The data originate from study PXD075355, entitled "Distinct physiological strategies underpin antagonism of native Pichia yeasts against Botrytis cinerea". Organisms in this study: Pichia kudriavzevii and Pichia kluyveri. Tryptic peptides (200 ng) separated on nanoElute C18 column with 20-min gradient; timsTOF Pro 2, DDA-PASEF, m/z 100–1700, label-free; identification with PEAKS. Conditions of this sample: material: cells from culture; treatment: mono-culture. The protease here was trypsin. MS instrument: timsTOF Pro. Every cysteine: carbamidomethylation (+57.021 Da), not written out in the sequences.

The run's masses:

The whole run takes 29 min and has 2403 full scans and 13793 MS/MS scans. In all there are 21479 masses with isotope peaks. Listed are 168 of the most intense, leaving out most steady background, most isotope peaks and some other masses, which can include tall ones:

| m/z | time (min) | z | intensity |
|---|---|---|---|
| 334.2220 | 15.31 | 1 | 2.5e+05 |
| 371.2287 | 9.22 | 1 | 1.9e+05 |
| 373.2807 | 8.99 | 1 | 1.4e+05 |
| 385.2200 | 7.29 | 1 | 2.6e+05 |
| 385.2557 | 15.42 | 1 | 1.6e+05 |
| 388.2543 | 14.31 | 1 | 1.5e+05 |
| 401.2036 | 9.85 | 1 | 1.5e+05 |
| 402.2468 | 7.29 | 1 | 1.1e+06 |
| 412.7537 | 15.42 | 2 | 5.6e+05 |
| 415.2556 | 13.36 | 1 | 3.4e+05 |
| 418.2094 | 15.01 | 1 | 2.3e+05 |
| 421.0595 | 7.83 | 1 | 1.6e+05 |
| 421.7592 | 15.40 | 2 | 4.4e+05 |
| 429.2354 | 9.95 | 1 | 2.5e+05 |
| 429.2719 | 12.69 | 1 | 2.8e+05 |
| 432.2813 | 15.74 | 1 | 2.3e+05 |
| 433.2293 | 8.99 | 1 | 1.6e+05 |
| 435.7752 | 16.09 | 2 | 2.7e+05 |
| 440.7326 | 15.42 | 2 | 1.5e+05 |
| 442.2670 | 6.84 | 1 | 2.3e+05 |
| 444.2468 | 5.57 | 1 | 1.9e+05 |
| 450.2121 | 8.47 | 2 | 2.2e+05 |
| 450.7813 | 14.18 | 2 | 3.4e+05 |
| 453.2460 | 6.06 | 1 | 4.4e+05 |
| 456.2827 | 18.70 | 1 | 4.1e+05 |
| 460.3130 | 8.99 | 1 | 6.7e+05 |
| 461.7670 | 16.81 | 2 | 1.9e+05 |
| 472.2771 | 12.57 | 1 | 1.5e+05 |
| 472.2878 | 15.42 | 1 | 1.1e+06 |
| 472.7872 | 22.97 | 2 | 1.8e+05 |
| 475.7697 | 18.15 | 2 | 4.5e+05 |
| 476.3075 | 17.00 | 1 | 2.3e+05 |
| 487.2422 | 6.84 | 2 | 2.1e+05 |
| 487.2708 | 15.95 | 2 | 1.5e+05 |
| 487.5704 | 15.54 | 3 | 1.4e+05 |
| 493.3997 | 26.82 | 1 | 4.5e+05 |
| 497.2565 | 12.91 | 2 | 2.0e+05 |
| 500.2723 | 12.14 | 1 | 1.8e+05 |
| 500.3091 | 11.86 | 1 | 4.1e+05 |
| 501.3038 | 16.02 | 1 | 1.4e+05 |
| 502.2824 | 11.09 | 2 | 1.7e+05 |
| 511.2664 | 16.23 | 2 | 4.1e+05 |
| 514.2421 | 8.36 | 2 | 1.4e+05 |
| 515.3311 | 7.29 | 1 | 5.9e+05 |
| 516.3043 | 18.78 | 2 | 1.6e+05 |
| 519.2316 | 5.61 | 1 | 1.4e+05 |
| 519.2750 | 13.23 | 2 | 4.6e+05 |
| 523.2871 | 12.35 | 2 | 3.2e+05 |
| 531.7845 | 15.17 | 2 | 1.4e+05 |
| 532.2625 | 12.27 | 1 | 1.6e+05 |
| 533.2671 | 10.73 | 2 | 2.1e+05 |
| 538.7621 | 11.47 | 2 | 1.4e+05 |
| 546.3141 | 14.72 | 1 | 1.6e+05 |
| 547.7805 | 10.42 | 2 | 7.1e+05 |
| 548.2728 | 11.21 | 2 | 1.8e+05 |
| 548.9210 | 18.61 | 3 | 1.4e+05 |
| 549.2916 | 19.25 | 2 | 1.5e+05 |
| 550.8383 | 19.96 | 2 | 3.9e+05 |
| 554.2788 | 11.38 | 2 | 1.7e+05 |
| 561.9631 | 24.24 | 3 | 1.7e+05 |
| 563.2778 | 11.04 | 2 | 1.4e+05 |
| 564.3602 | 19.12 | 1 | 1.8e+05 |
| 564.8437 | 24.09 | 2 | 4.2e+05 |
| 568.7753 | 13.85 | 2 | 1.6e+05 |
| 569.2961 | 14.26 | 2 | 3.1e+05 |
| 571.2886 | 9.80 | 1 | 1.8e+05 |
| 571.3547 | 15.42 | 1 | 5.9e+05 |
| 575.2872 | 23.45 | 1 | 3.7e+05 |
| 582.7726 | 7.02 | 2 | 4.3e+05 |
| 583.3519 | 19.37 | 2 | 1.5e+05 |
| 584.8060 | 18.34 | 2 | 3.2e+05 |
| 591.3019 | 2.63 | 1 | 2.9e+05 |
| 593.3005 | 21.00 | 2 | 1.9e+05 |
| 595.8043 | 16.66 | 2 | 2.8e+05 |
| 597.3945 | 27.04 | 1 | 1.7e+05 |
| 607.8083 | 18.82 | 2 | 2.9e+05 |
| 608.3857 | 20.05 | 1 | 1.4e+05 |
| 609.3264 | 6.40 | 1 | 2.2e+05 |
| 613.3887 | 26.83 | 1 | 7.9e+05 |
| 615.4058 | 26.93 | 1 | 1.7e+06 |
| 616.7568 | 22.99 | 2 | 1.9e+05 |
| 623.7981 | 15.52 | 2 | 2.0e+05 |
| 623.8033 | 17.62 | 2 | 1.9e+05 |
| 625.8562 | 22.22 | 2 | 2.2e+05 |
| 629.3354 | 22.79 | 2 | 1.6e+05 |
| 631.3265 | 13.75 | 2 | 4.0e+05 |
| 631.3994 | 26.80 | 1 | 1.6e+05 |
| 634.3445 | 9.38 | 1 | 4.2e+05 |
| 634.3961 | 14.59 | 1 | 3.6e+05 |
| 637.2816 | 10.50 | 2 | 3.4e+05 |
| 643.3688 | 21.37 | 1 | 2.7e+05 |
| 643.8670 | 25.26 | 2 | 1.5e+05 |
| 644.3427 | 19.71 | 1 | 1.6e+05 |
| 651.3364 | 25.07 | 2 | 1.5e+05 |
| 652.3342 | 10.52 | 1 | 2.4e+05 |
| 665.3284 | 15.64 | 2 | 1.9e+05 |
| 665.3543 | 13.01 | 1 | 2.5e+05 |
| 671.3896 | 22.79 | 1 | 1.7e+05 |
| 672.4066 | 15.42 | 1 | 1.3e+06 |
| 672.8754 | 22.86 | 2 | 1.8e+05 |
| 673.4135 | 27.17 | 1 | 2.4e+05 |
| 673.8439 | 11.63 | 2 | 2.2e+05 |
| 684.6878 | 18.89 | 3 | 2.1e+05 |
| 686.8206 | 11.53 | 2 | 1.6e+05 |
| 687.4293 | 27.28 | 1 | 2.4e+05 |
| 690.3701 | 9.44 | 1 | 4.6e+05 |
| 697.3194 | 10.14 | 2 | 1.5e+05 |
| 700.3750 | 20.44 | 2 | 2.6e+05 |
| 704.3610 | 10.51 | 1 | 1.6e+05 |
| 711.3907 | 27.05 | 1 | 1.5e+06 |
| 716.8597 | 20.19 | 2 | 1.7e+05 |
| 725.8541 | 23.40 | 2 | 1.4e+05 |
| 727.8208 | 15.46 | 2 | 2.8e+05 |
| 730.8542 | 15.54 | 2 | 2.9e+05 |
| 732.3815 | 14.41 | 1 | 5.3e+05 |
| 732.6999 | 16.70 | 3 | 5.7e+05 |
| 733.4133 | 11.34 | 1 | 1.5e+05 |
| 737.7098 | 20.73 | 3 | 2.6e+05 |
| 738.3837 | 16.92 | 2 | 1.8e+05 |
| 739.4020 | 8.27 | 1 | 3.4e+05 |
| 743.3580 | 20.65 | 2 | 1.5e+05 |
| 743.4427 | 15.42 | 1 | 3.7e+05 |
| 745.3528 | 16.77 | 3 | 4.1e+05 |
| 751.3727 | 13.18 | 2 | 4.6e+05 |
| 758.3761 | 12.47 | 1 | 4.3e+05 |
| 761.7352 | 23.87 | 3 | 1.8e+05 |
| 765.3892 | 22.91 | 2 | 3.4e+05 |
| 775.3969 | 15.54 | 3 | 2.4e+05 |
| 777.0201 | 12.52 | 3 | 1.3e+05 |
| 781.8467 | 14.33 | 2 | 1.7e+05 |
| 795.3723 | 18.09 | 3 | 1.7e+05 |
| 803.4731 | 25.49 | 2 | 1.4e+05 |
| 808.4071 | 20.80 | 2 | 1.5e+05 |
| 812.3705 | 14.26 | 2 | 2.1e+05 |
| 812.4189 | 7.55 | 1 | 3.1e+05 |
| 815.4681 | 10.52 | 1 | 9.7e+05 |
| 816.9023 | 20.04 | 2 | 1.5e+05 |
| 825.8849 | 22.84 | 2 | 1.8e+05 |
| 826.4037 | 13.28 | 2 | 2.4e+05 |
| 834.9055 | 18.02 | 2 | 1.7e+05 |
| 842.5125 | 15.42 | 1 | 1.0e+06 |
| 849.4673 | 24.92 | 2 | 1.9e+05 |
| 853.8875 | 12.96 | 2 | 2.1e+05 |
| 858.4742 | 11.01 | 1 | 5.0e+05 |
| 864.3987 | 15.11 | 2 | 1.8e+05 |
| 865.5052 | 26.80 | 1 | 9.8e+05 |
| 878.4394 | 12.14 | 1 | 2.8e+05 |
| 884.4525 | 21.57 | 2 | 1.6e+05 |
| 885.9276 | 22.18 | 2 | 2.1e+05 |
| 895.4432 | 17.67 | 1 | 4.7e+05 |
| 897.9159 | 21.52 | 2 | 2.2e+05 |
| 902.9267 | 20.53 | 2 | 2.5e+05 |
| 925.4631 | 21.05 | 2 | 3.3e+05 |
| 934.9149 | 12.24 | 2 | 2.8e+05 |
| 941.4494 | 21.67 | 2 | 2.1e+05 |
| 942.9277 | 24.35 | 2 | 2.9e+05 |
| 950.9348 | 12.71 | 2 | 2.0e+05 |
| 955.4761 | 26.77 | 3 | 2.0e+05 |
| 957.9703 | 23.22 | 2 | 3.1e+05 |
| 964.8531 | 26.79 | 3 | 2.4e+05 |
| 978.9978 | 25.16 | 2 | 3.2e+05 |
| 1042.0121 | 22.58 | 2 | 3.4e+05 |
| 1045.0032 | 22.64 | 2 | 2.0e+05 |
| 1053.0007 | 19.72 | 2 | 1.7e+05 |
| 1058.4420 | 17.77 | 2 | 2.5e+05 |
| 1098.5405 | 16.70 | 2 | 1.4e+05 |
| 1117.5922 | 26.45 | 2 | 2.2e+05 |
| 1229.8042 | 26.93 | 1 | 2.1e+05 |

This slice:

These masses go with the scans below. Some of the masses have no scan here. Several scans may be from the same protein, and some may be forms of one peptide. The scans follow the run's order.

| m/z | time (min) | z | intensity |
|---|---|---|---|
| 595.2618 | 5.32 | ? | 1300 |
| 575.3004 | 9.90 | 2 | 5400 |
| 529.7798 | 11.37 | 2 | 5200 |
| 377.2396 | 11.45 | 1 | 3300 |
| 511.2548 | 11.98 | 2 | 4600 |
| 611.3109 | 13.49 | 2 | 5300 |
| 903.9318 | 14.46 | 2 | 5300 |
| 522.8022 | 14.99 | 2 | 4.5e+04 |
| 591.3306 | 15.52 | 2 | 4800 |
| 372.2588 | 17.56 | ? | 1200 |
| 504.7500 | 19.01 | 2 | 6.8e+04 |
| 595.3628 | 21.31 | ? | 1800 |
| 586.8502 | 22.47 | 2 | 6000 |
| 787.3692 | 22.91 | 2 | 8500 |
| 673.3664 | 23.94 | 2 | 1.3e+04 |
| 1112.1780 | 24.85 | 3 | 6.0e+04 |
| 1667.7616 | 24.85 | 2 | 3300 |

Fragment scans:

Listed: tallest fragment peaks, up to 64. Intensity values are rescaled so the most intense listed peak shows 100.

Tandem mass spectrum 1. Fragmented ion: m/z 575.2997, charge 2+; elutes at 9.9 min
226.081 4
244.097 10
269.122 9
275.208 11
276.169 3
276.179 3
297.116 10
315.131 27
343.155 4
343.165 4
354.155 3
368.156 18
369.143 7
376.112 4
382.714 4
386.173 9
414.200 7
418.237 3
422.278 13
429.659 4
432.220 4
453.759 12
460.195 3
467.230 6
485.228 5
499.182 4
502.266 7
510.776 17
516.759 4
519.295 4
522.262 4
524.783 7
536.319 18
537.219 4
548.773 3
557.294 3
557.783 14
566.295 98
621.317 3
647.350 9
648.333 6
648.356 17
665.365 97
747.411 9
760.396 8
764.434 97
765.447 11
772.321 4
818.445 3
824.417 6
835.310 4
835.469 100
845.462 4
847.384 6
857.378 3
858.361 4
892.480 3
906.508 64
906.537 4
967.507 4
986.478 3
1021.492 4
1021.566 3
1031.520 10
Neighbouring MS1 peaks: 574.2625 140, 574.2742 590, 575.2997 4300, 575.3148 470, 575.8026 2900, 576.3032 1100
Assigned peaks:
mz,ion
275.208,y2 +KK
422.278,y3 +F
536.319,y4 +N
665.365,y5 +E
764.434,y6 +V
382.714,y6++
835.469,y7 +A
418.237,y7++
906.508,y8 +A
453.759,y8++
510.776,y9++ +N
244.097,b2 +EN
315.131,b3 +A
386.173,b4 +A
485.228,b5 +V
519.295,y4-NH3
647.350,y5-H2O
648.333,y5-NH3
747.411,y6-NH3
818.445,y7-NH3
502.266,y9-NH3++
226.081,b2-H2O
297.116,b3-H2O
368.156,b4-H2O
369.143,b4-NH3
467.230,b5-H2O
857.378,b8-H2O
858.361,b8-NH3
566.295,precursor-H2O++
414.200,internal-AVEN
Possible identities:
- ENAAVENFKK: 99%

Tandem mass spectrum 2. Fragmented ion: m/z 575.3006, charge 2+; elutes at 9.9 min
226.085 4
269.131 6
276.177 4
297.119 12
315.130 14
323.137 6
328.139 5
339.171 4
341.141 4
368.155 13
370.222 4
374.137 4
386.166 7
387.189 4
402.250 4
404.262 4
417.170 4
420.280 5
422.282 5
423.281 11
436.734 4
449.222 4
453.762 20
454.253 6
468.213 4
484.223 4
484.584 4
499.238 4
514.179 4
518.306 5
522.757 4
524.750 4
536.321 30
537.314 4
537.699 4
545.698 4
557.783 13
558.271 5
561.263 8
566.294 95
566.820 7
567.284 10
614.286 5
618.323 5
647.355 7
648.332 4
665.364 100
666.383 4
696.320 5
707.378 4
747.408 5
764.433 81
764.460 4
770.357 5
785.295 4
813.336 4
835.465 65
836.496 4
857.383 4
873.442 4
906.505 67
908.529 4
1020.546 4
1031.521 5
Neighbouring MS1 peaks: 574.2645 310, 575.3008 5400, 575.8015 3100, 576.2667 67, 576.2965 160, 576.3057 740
Same precursor as scan 1 and at about the same time. The peaks in common include that scan's b4, y3, y4, y5, y6, y7, y8 and y8++.
Assigned peaks:
mz,ion
422.282,y3 +FKK
536.321,y4 +N
665.364,y5 +E
764.433,y6 +V
835.465,y7 +A
906.505,y8 +A
453.762,y8++
1020.546,y9 +N
315.130,b3 +ENA
386.166,b4 +A
614.286,b6 +VE
518.306,y4-H2O
647.355,y5-H2O
648.332,y5-NH3
747.408,y6-NH3
226.085,b2-H2O
297.119,b3-H2O
368.155,b4-H2O
468.213,b5-NH3
857.383,b8-H2O
566.294,precursor-H2O++
Possible identities:
- ENAAVENFKK: 99%

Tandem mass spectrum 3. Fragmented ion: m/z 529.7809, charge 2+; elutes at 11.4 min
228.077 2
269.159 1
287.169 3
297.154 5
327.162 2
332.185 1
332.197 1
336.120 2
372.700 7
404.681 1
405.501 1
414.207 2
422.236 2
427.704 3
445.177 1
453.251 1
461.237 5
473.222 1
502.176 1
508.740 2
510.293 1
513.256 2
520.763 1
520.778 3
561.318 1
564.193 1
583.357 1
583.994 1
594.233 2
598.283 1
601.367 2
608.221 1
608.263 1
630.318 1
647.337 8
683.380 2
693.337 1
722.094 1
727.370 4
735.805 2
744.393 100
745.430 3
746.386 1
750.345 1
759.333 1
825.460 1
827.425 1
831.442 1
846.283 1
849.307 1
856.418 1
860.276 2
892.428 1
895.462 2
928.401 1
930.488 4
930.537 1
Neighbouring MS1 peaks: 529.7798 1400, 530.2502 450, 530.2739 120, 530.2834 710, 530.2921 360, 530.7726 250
Assigned peaks:
mz,ion
332.197,y3 +NAK
461.237,y4 +E
647.337,y6 +SV
744.393,y7 +P
372.700,y7++
422.236,y8++ +V
930.488,y9 +S
727.370,b8
630.318,y6-NH3
825.460,y8-H2O
297.154,b4-H2O
520.778,precursor-H2O++
598.283,internal-PSVENA
Possible identities:
- GASVPSVENAK: 99%

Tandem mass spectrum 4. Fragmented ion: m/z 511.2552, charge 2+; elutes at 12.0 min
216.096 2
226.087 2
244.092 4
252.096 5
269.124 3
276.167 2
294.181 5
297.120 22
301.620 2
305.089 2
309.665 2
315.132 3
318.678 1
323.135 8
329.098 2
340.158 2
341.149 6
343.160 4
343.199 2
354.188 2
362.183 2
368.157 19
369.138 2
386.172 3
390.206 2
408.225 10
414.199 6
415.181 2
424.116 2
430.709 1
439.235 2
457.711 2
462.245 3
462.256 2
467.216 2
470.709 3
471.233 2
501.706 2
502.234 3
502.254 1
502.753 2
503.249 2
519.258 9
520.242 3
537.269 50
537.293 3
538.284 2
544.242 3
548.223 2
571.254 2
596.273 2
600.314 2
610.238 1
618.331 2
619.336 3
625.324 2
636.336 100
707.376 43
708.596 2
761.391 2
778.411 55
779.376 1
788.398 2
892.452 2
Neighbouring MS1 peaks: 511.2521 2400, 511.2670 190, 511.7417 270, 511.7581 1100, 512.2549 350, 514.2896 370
Relative to scan 1, the neutral mass is about 128.09 Da lighter. Recurring here: scan 1's b2, b3 and b4. Moved by the same mass: scan 1's y3 to 294.181 (y2 here), y4 to 408.225 (y3 here), y5 to 537.269 (y4 here), y6 to 636.336 (y5 here), y7 to 707.376 (y6 here).
Assigned peaks:
mz,ion
294.181,y2 +FK
408.225,y3 +N
537.269,y4 +E
636.336,y5 +V
707.376,y6 +A
354.188,y6++
778.411,y7 +A
892.452,y8 +N
244.092,b2 +EN
315.132,b3 +A
386.172,b4 +A
519.258,y4-H2O
520.242,y4-NH3
618.331,y5-H2O
309.665,y5-H2O++
761.391,y7-NH3
297.120,b3-H2O
368.157,b4-H2O
369.138,b4-NH3
467.216,b5-H2O
596.273,b6-H2O
216.096,a2
502.254,precursor-H2O++
343.160,internal-VEN
414.199,internal-AVEN
502.753,precursor-H2O++ isotope
Possible identities:
- ENAAVENFK: 99%

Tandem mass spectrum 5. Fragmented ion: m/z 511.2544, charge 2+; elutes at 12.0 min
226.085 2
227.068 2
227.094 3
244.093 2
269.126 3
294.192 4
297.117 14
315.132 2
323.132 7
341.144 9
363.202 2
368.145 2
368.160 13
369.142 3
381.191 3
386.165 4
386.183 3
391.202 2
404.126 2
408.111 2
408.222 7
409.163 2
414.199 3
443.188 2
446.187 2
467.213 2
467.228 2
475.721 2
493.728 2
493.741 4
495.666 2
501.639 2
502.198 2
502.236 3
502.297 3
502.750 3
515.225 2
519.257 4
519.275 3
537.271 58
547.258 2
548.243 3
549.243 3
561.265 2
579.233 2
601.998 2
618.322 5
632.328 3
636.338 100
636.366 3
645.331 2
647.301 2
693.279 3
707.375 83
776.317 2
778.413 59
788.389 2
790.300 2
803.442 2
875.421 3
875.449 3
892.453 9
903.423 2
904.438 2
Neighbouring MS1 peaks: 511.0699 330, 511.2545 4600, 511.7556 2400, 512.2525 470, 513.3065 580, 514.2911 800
The same precursor as scan 4 and at about the same time. Recurring here: that scan's b3, b4, y3, y4, y5, y6, y7 and y8.
Assigned peaks:
mz,ion
408.222,y3 +NFK
537.271,y4 +E
636.338,y5 +V
707.375,y6 +A
778.413,y7 +A
892.453,y8 +N
244.093,b2 +EN
315.132,b3 +A
386.165,b4 +A
391.202,y3-NH3
519.257,y4-H2O
618.322,y5-H2O
381.191,y7-NH3++
875.421,y8-NH3
226.085,b2-H2O
227.068,b2-NH3
297.117,b3-H2O
368.160,b4-H2O
369.142,b4-NH3
467.228,b5-H2O
414.199,internal-AVEN
Possible identities:
- ENAAVENFK: 99%

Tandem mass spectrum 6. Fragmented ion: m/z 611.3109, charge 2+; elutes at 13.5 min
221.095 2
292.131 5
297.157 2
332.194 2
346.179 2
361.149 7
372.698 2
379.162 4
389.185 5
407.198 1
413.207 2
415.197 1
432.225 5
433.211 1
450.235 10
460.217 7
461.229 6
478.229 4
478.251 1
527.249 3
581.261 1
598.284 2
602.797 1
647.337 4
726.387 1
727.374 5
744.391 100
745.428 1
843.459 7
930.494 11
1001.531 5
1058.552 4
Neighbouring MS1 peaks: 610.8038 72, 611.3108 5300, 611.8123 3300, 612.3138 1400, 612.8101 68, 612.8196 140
Compared with scan 3, the neutral mass is about 163.06 Da heavier. The peaks in common include scan 3's y3, y6, y7, y7++ and y9.
Assigned peaks:
mz,ion
332.194,y3 +NAK
647.337,y6 +SVE
744.391,y7 +P
372.698,y7++
843.459,y8 +V
930.494,y9 +S
1001.531,y10 +A
1058.552,y11 +G
221.095,b2 +YG
292.131,b3 +A
379.162,b4 +S
478.229,b5 +V
726.387,y7-H2O
727.374,y7-NH3
361.149,b4-H2O
460.217,b5-H2O
450.235,a5
602.797,precursor-NH3++
413.207,internal-PSVE
527.249,internal-PSVEN
598.284,internal-PSVENA
Possible identities:
- YGASVPSVENAK: 99%

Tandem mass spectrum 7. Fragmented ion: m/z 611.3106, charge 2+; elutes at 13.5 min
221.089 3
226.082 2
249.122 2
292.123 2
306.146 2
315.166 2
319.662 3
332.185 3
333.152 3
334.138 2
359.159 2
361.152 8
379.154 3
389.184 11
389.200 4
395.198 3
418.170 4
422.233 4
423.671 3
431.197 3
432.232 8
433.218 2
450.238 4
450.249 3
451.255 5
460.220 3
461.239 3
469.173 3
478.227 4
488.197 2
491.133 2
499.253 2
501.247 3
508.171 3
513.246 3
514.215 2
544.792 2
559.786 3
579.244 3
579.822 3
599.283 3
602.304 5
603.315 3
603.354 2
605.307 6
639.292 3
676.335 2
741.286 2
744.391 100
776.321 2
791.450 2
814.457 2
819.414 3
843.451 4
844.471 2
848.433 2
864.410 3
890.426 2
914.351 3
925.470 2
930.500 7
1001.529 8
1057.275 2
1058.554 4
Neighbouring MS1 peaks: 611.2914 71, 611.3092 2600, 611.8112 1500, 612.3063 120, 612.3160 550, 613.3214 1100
The same precursor as scan 6 and at about the same time. Recurring here: scan 6's b2, b4, b5, y7, y8, y9, y10 and y11.
Assigned peaks:
mz,ion
461.239,y4
744.391,y7 +PSV
843.451,y8 +V
422.233,y8++
930.500,y9 +S
1001.529,y10 +A
1058.554,y11 +G
221.089,b2 +YG
379.154,b4 +AS
478.227,b5 +V
890.426,b9
315.166,y3-NH3
361.152,b4-H2O
460.220,b5-H2O
450.238,a5
602.304,precursor-H2O++
Possible identities:
- YGASVPSVENAK: 99%

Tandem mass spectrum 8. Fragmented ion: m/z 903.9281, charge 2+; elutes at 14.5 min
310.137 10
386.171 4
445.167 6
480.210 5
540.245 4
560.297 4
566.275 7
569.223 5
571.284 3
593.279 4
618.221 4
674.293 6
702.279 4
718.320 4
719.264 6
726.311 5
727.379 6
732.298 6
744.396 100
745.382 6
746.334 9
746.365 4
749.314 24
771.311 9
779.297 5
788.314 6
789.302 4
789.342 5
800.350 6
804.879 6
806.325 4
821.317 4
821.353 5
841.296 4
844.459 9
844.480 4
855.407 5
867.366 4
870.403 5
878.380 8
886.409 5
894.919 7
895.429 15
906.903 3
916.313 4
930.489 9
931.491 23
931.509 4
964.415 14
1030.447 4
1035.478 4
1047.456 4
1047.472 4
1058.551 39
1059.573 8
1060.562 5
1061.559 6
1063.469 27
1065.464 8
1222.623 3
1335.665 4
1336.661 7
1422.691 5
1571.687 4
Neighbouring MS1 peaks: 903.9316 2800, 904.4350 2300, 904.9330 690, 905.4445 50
Relative to scan 6, the neutral mass is about 585.23 Da heavier. Recurring here: that scan's y7, y9 and y11. Shifted by that mass: scan 6's b2 to 806.325 (b8 here), b4 to 964.415 (b10 here), b5 to 1063.469 (b11 here).
Assigned peaks:
mz,ion
560.297,y5
744.396,y7 +PS
930.489,y9 +SV
1058.551,y11 +GA
1335.665,y13 +NY
1422.691,y14 +S
804.879,y16++ +EG
855.407,y17++ +T
749.314,b7
806.325,b8 +G
964.415,b10 +AS
1063.469,b11 +V
310.137,b3-H2O
569.223,b6-NH3
732.298,b7-NH3
788.314,b8-H2O
789.302,b8-NH3
1571.687,b16-H2O
1035.478,a11
894.919,precursor-H2O++
895.429,precursor-NH3++
Possible identities:
- PTEGSNYGASVPSVENAK: 99%

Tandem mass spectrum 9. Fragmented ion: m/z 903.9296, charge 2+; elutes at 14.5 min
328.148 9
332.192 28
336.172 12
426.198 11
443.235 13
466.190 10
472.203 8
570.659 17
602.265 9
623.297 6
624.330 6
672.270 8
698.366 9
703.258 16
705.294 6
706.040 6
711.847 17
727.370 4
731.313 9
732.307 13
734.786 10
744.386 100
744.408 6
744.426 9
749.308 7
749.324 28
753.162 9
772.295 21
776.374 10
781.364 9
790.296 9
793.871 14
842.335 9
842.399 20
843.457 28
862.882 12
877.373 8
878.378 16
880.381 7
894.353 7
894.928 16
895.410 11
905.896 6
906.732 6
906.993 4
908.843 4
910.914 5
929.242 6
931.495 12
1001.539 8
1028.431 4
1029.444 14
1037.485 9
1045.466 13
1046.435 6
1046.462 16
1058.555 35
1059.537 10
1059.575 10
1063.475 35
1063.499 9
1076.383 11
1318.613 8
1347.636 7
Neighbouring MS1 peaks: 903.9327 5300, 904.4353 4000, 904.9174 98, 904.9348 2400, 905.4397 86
Same precursor as scan 8 and at about the same time. Recurring here: that scan's b7, b11, y7 and y11.
Assigned peaks:
mz,ion
332.192,y3 +NAK
744.386,y7
843.457,y8 +V
1001.539,y10 +AS
1058.555,y11 +G
711.847,y14++ +SNY
328.148,b3 +PTE
472.203,b5 +GS
749.308,b7 +NY
877.373,b9 +GA
1063.475,b11 +SV
727.370,y7-NH3
1318.613,y13-NH3
731.313,b7-H2O
1045.466,b11-H2O
1046.435,b11-NH3
894.928,precursor-H2O++
895.410,precursor-NH3++
1046.462,b11-H2O isotope
Possible identities:
- PTEGSNYGASVPSVENAK: 99%

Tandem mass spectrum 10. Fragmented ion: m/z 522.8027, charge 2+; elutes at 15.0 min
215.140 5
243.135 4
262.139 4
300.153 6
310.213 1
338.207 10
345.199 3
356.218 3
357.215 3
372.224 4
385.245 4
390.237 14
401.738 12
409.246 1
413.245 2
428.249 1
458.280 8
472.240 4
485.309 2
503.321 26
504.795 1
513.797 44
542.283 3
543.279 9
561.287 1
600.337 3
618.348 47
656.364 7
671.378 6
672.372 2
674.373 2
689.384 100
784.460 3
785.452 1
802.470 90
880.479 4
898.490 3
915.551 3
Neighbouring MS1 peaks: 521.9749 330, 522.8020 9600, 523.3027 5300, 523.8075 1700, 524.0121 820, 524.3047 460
Assigned peaks:
mz,ion
262.139,y2 +DK
390.237,y3 +K
503.321,y4 +I
618.348,y5 +D
689.384,y6 +A
345.199,y6++
802.470,y7 +L
401.738,y7++
915.551,y8 +L
458.280,y8++
243.135,b2 +EL
356.218,b3 +L
542.283,b5 +AD
898.490,b8 +IKD
372.224,y3-H2O
485.309,y4-H2O
600.337,y5-H2O
671.378,y6-H2O
784.460,y7-H2O
338.207,b3-H2O
409.246,b4-H2O
880.479,b8-H2O
215.140,a2
513.797,precursor-H2O++
357.215,internal-DIK
428.249,internal-ADIK
472.240,internal-DIKD
Possible identities:
- ELLADIKDK: 99%

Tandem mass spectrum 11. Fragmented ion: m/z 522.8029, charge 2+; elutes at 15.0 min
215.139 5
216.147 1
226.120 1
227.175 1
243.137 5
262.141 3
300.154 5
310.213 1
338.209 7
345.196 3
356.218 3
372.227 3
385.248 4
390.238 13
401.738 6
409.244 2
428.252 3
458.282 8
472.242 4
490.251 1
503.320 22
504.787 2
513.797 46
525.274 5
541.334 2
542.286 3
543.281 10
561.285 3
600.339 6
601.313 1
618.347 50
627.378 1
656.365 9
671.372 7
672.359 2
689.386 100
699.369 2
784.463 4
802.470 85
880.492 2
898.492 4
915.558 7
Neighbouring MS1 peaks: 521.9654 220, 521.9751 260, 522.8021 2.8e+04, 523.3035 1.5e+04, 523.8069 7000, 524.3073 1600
Same precursor as scan 10 and at about the same time. Shared peaks include that scan's y4, y5, y6, y6++, y7, y7++, y8 and y8++.
Assigned peaks:
mz,ion
262.141,y2 +DK
390.238,y3 +K
503.320,y4 +I
618.347,y5 +D
689.386,y6 +A
345.196,y6++
802.470,y7 +L
401.738,y7++
915.558,y8 +L
458.282,y8++
243.137,b2 +EL
356.218,b3 +L
542.286,b5 +AD
898.492,b8 +IKD
372.227,y3-H2O
600.339,y5-H2O
671.372,y6-H2O
672.359,y6-NH3
784.463,y7-H2O
338.209,b3-H2O
409.244,b4-H2O
880.492,b8-H2O
215.139,a2
513.797,precursor-H2O++
227.175,internal-LL
300.154,internal-LAD
428.252,internal-ADIK
472.242,internal-DIKD
Possible identities:
- ELLADIKDK: 99%

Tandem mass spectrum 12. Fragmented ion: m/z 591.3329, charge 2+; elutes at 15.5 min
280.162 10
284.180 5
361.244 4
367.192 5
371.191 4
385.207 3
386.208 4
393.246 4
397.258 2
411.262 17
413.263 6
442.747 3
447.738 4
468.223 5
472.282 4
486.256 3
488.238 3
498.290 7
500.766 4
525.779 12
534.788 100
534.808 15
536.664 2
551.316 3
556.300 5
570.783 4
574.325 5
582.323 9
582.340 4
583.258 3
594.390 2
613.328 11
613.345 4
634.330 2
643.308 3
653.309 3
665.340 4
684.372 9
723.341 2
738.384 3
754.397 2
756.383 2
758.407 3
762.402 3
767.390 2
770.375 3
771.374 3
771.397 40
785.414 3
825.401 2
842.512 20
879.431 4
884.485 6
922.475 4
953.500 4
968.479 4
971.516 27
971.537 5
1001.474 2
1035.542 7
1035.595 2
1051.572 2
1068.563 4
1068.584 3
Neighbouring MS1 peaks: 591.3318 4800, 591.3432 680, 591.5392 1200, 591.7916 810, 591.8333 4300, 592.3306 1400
Assigned peaks:
mz,ion
397.258,y3 +LHK
613.328,y5 +SE
684.372,y6 +A
771.397,y7 +S
386.208,y7++
884.485,y8 +I
442.747,y8++
971.516,y9 +S
486.256,y9++
1068.563,y10 +P
534.788,y10++
411.262,b4
498.290,b5 +S
785.414,b8 +ASE
1035.542,b10 +LH
953.500,y9-H2O
525.779,y10-H2O++
280.162,b3-H2O
393.246,b4-H2O
551.316,b6-H2O
767.390,b8-H2O
582.323,precursor-H2O++
385.207,internal-PSIS
Possible identities:
- IPSISASELHK: 99%

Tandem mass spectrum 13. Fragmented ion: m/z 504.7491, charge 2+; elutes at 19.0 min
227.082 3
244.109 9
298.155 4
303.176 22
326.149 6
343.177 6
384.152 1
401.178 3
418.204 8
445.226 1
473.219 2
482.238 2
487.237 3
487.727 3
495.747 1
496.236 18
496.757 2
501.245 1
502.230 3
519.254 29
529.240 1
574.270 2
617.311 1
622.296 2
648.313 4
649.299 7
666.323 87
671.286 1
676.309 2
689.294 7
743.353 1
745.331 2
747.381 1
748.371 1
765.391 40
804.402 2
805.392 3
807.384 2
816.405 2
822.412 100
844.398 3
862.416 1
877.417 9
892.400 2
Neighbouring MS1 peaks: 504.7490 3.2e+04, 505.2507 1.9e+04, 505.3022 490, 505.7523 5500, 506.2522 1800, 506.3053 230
Assigned peaks:
mz,ion
303.176,y2 +QR
418.204,y3 +D
519.254,y4 +T
666.323,y5 +F
765.391,y6 +V
822.412,y7 +G
244.109,b2 +WG
343.177,b3 +V
401.178,y3-NH3
501.245,y4-H2O
502.230,y4-NH3
648.313,y5-H2O
649.299,y5-NH3
747.381,y6-H2O
748.371,y6-NH3
804.402,y7-H2O
805.392,y7-NH3
495.747,precursor-H2O++
496.236,precursor-NH3++
Possible identities:
- WGVFTDQR: 99%

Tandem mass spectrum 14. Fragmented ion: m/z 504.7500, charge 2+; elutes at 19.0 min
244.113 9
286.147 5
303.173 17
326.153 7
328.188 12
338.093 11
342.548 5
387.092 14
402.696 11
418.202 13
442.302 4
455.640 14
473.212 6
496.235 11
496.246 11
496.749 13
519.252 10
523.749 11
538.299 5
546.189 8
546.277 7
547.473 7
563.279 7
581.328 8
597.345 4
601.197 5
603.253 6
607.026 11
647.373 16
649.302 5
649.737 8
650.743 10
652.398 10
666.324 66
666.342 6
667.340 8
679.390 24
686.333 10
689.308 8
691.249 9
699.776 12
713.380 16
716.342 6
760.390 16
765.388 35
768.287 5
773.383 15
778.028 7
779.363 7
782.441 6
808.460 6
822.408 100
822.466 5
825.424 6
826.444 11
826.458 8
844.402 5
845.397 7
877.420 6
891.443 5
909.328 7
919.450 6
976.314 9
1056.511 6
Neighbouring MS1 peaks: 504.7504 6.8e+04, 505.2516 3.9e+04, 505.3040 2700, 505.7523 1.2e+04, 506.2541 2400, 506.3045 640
The same precursor as scan 13 and at about the same time. Shared peaks include that scan's y2, y3, y4, y5, y6 and y7.
Assigned peaks:
mz,ion
303.173,y2 +QR
418.202,y3 +D
519.252,y4 +T
666.324,y5 +F
765.388,y6 +V
822.408,y7 +G
286.147,y2-NH3
649.302,y5-NH3
402.696,y7-H2O++
496.235,precursor-NH3++
Possible identities:
- WGVFTDQR: 99%

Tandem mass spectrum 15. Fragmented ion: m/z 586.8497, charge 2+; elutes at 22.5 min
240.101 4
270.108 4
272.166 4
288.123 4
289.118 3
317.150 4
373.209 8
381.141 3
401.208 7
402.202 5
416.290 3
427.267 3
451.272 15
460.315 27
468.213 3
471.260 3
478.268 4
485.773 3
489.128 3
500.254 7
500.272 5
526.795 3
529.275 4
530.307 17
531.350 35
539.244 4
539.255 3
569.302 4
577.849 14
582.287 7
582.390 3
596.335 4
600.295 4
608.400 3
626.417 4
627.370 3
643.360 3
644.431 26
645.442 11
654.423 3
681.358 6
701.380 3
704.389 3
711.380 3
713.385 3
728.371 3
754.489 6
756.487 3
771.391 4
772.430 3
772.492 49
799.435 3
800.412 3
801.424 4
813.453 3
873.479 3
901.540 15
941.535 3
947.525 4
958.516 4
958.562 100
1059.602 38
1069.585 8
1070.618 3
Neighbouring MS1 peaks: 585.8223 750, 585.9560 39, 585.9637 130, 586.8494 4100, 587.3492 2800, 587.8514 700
Assigned peaks:
mz,ion
460.315,y4
531.350,y5 +A
644.431,y6 +L
772.492,y7 +Q
901.540,y8 +E
451.272,y8++
958.562,y9 +G
1059.602,y10 +T
530.307,y10++
272.166,b3 +LTG
401.208,b4 +E
713.385,b7 +QLA
800.412,b8 +S
626.417,y6-H2O
754.489,y7-H2O
941.535,y9-NH3
373.209,a4
577.849,precursor-H2O++
Possible identities:
- LTGEQLASLIK: 99%

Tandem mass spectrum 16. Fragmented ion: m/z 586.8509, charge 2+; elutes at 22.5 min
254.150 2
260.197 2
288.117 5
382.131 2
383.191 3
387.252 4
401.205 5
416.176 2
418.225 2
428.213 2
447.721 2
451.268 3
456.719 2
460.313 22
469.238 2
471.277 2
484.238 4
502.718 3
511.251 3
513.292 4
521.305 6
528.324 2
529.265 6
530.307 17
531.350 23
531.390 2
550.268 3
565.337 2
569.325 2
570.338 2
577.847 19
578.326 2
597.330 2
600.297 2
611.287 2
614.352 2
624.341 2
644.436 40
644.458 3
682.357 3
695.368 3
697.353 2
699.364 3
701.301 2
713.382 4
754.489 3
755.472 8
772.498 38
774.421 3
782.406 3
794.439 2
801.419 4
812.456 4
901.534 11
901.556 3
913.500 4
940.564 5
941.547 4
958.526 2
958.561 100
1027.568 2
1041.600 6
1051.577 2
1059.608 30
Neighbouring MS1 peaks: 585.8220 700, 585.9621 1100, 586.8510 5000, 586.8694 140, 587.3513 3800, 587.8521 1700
The same precursor as scan 15 and at about the same time. Recurring here: scan 15's y5, y6, y7, y8, y8++, y9, y10 and y10++.
Assigned peaks:
mz,ion
260.197,y2 +IK
460.313,y4 +SL
531.350,y5 +A
644.436,y6 +L
772.498,y7 +Q
901.534,y8 +E
451.268,y8++
958.561,y9 +G
1059.608,y10 +T
530.307,y10++
401.205,b4
529.265,b5 +Q
713.382,b7 +LA
913.500,b9 +SL
754.489,y7-H2O
755.472,y7-NH3
1041.600,y10-H2O
521.305,y10-H2O++
254.150,b3-H2O
383.191,b4-H2O
511.251,b5-H2O
624.341,b6-H2O
695.368,b7-H2O
782.406,b8-H2O
577.847,precursor-H2O++
578.326,precursor-NH3++
288.117,internal-TGE
416.176,internal-TGEQ
428.213,internal-GEQL
Possible identities:
- LTGEQLASLIK: 99%

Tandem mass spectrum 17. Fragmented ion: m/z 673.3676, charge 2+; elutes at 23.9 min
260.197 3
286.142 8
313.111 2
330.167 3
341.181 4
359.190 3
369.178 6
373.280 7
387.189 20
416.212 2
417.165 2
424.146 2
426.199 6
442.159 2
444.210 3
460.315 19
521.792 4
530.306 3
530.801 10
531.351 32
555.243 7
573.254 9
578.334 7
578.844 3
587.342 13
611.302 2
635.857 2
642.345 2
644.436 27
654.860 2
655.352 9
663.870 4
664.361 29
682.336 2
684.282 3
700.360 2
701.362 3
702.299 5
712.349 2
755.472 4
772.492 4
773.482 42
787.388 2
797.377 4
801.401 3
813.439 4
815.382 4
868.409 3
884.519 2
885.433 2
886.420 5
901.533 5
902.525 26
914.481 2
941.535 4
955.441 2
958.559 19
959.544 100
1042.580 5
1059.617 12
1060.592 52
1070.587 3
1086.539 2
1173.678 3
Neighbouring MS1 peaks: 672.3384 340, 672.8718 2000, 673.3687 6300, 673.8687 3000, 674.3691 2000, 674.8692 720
Compared with scan 16, the neutral mass is about 173.03 Da heavier. Shared peaks include scan 16's y2, y4, y5 and y6. Shifted by that mass: that scan's b5 to 702.299 (b7 here), b7 to 886.420 (b9 here), b9 to 1086.539 (b11 here).
Assigned peaks:
mz,ion
260.197,y2 +IK
373.280,y3 +L
460.315,y4 +S
531.351,y5 +A
644.436,y6 +L
773.482,y7 +Q(+0.98)
902.525,y8 +E
959.544,y9 +G
1060.592,y10 +T
530.801,y10++
1173.678,y11 +L
587.342,y11++
286.142,b3 +GDL
387.189,b4 +T
444.210,b5 +G
573.254,b6 +E
702.299,b7 +Q(+0.98)
815.382,b8 +L
886.420,b9 +A
1086.539,b11 +SL
755.472,y7-H2O
884.519,y8-H2O
941.535,y9-H2O
1042.580,y10-H2O
521.792,y10-H2O++
578.334,y11-H2O++
635.857,y12-H2O++
369.178,b4-H2O
426.199,b5-H2O
555.243,b6-H2O
684.282,b7-H2O
797.377,b8-H2O
868.409,b9-H2O
955.441,b10-H2O
787.388,a8
664.361,precursor-H2O++
330.167,internal-DLT
417.165,internal-TGEQ(+0.98)
Possible identities:
- GDLTGEQ(+0.98)LASLIK: 99%

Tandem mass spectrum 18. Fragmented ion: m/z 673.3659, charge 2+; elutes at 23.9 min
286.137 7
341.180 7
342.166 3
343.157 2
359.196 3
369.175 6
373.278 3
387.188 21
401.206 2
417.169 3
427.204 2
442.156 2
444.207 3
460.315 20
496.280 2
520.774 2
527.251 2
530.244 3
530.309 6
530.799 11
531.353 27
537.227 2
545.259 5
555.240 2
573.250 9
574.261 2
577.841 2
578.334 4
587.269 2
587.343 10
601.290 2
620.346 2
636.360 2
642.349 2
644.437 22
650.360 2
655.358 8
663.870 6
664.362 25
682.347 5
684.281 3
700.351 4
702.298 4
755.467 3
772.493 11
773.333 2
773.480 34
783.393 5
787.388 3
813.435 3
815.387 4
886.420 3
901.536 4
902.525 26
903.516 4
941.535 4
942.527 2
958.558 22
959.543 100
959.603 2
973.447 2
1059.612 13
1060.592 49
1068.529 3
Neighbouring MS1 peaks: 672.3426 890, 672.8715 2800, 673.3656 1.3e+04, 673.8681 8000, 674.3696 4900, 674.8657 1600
Same precursor as scan 17 and at about the same time. Shared peaks include scan 17's y5, y6, y7, y8, y9, y10, y10++ and y11++.
Assigned peaks:
mz,ion
373.278,y3 +LIK
460.315,y4 +S
531.353,y5 +A
644.437,y6 +L
773.480,y7 +Q(+0.98)
902.525,y8 +E
959.543,y9 +G
1060.592,y10 +T
530.799,y10++
587.343,y11++ +L
286.137,b3 +GDL
387.188,b4 +T
444.207,b5 +G
573.250,b6 +E
702.298,b7 +Q(+0.98)
815.387,b8 +L
886.420,b9 +A
973.447,b10 +S
755.467,y7-H2O
941.535,y9-H2O
942.527,y9-NH3
578.334,y11-H2O++
369.175,b4-H2O
555.240,b6-H2O
684.281,b7-H2O
1068.529,b11-H2O
359.196,a4
545.259,a6
787.388,a8
664.362,precursor-H2O++
401.206,internal-LTGE
Possible identities:
- GDLTGEQ(+0.98)LASLIK: 99%

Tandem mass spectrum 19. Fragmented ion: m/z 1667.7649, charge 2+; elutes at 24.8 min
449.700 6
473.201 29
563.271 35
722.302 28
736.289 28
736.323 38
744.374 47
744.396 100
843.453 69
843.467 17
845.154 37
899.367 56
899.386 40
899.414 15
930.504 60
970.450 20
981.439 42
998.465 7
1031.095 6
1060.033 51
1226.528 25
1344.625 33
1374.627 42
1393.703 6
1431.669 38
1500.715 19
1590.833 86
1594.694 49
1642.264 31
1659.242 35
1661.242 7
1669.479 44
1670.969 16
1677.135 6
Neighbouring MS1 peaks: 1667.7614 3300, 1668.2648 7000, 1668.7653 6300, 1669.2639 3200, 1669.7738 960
Against scan 6, this peptide measures about 2112.91 Da heavier. Shared peaks include that scan's y7, y8 and y9.
Assigned peaks:
mz,ion
744.396,y7
843.453,y8 +V
930.504,y9 +S
736.323,b7
899.386,b8 +Y
998.465,b9 +V
1659.242,precursor-NH3++
Possible identities:
- GSTDIDFYVGETGWPTEGSNYGASVPSVENAK: 60%
- something unlisted: 40%

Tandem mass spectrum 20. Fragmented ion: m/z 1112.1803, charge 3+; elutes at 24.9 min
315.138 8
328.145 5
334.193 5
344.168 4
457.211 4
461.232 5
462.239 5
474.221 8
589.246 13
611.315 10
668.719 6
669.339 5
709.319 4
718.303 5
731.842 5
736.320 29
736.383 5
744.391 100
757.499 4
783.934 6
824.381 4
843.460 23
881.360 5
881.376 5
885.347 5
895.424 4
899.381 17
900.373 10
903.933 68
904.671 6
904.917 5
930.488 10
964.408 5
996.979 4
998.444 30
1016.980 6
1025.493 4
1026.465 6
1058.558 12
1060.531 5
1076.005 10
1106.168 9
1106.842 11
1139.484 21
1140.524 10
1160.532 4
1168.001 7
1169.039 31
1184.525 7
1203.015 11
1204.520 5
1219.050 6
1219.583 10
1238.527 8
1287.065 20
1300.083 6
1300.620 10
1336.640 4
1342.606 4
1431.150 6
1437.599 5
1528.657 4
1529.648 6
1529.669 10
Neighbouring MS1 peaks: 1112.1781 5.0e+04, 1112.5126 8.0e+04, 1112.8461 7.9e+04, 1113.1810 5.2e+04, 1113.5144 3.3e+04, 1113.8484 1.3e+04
Against scan 9, the neutral mass is about 1527.67 Da heavier. Shared peaks include that scan's y7, y8 and y11.
Assigned peaks:
mz,ion
461.232,y4
744.391,y7 +PSV
843.460,y8 +V
930.488,y9 +S
1058.558,y11 +GA
611.315,y12++ +Y
903.933,y18++
996.979,y19++ +W
1025.493,y20++ +G
1076.005,y21++ +T
1140.524,y22++ +E
1169.039,y23++ +G
1300.083,y25++ +YV
1431.150,y27++ +DF
474.221,b5
589.246,b6 +D
736.320,b7 +F
899.381,b8 +Y
998.444,b9 +V
1184.525,b11 +GE
1342.606,b13 +TG
1528.657,b14 +W
731.842,y15-NH3++
895.424,y18-NH3++
1016.980,y20-NH3++
1160.532,y23-NH3++
718.303,b7-H2O
881.360,b8-H2O
1106.168,precursor-H2O+++
1529.648,b14 isotope
Possible identities:
- GSTDIDFYVGETGWPTEGSNYGASVPSVENAK: 99%

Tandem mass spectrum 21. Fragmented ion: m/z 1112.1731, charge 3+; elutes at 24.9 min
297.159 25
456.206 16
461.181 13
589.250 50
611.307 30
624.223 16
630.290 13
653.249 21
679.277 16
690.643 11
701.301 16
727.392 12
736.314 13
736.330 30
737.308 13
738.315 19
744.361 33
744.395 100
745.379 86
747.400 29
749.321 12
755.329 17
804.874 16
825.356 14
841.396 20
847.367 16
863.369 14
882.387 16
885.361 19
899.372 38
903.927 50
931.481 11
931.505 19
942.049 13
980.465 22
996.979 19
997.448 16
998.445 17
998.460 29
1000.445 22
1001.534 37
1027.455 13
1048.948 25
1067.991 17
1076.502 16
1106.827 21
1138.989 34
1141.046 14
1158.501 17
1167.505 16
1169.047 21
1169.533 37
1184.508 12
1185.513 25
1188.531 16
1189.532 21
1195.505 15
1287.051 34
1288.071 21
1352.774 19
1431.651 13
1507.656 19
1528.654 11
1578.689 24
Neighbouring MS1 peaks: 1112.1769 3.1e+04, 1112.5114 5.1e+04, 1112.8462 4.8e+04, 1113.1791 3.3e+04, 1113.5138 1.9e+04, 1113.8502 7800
The same precursor as scan 20 and at about the same time. The peaks in common include scan 20's b9, b11, b14, y7, y12++, y18++, y19++ and y23++.
Assigned peaks:
mz,ion
744.395,y7
1001.534,y10 +ASV
611.307,y12++ +YG
804.874,y16++
903.927,y18++ +PT
996.979,y19++ +W
1169.047,y23++
589.250,b6
736.314,b7 +F
899.372,b8 +Y
998.445,b9 +V
1184.508,b11 +GE
1528.654,b14 +TGW
456.206,b5-H2O
Possible identities:
- GSTDIDFYVGETGWPTEGSNYGASVPSVENAK: 90%

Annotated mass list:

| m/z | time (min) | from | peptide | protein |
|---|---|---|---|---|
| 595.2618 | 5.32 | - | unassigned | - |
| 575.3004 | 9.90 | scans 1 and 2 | ENAAVENFKK | Uncharacterized protein (A0A099P4L6) |
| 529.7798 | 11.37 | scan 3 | GASVPSVENAK | glucan 1,3-beta-glucosidase (A0A099P0V1) |
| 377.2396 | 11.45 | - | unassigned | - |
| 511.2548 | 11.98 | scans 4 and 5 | ENAAVENFK | Uncharacterized protein (A0A099P4L6) |
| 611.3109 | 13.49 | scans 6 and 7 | YGASVPSVENAK | glucan 1,3-beta-glucosidase (A0A099P0V1) |
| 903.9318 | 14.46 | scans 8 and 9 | PTEGSNYGASVPSVENAK | glucan 1,3-beta-glucosidase (A0A099P0V1) |
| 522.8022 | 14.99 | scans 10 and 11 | ELLADIKDK | glucan 1,3-beta-glucosidase (A0A099P0V1) |
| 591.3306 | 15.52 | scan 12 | IPSISASELHK | Uncharacterized protein (A0A099P4L6) |
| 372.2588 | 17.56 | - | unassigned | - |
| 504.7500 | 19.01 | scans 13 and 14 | WGVFTDQR | glucan 1,3-beta-glucosidase (A0A099P0V1) |
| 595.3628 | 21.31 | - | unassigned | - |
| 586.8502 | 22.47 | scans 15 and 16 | LTGEQLASLIK | glucan 1,3-beta-glucosidase (A0A099P0V1) |
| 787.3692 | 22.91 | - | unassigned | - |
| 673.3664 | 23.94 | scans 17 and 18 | GDLTGEQ(+0.98)LASLIK | glucan 1,3-beta-glucosidase (A0A099P0V1) |
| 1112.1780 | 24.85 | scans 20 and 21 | GSTDIDFYVGETGWPTEGSNYGASVPSVENAK | glucan 1,3-beta-glucosidase (A0A099P0V1) |
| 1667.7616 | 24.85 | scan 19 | GSTDIDFYVGETGWPTEGSNYGASVPSVENAK (uncertain) | glucan 1,3-beta-glucosidase (A0A099P0V1), if the peptide is right |

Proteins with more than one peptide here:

- Scans 1, 2, 4, 5 and 12: 3 peptides of Uncharacterized protein (JL09_g867, A0A099P4L6). These scans cover residues 15-24 and 47-57 of its 84 residues.
- Scans 3, 6, 7, 8, 9, 10, 11, 13, 14, 15, 16, 17, 18, 20 and 21: 8 peptides of glucan 1,3-beta-glucosidase (BOH78_2598, A0A099P0V1). These scans cover residues 127-139, 143-151, 221-252 and 292-299 of its 309 residues. Scan 19 may belong here too.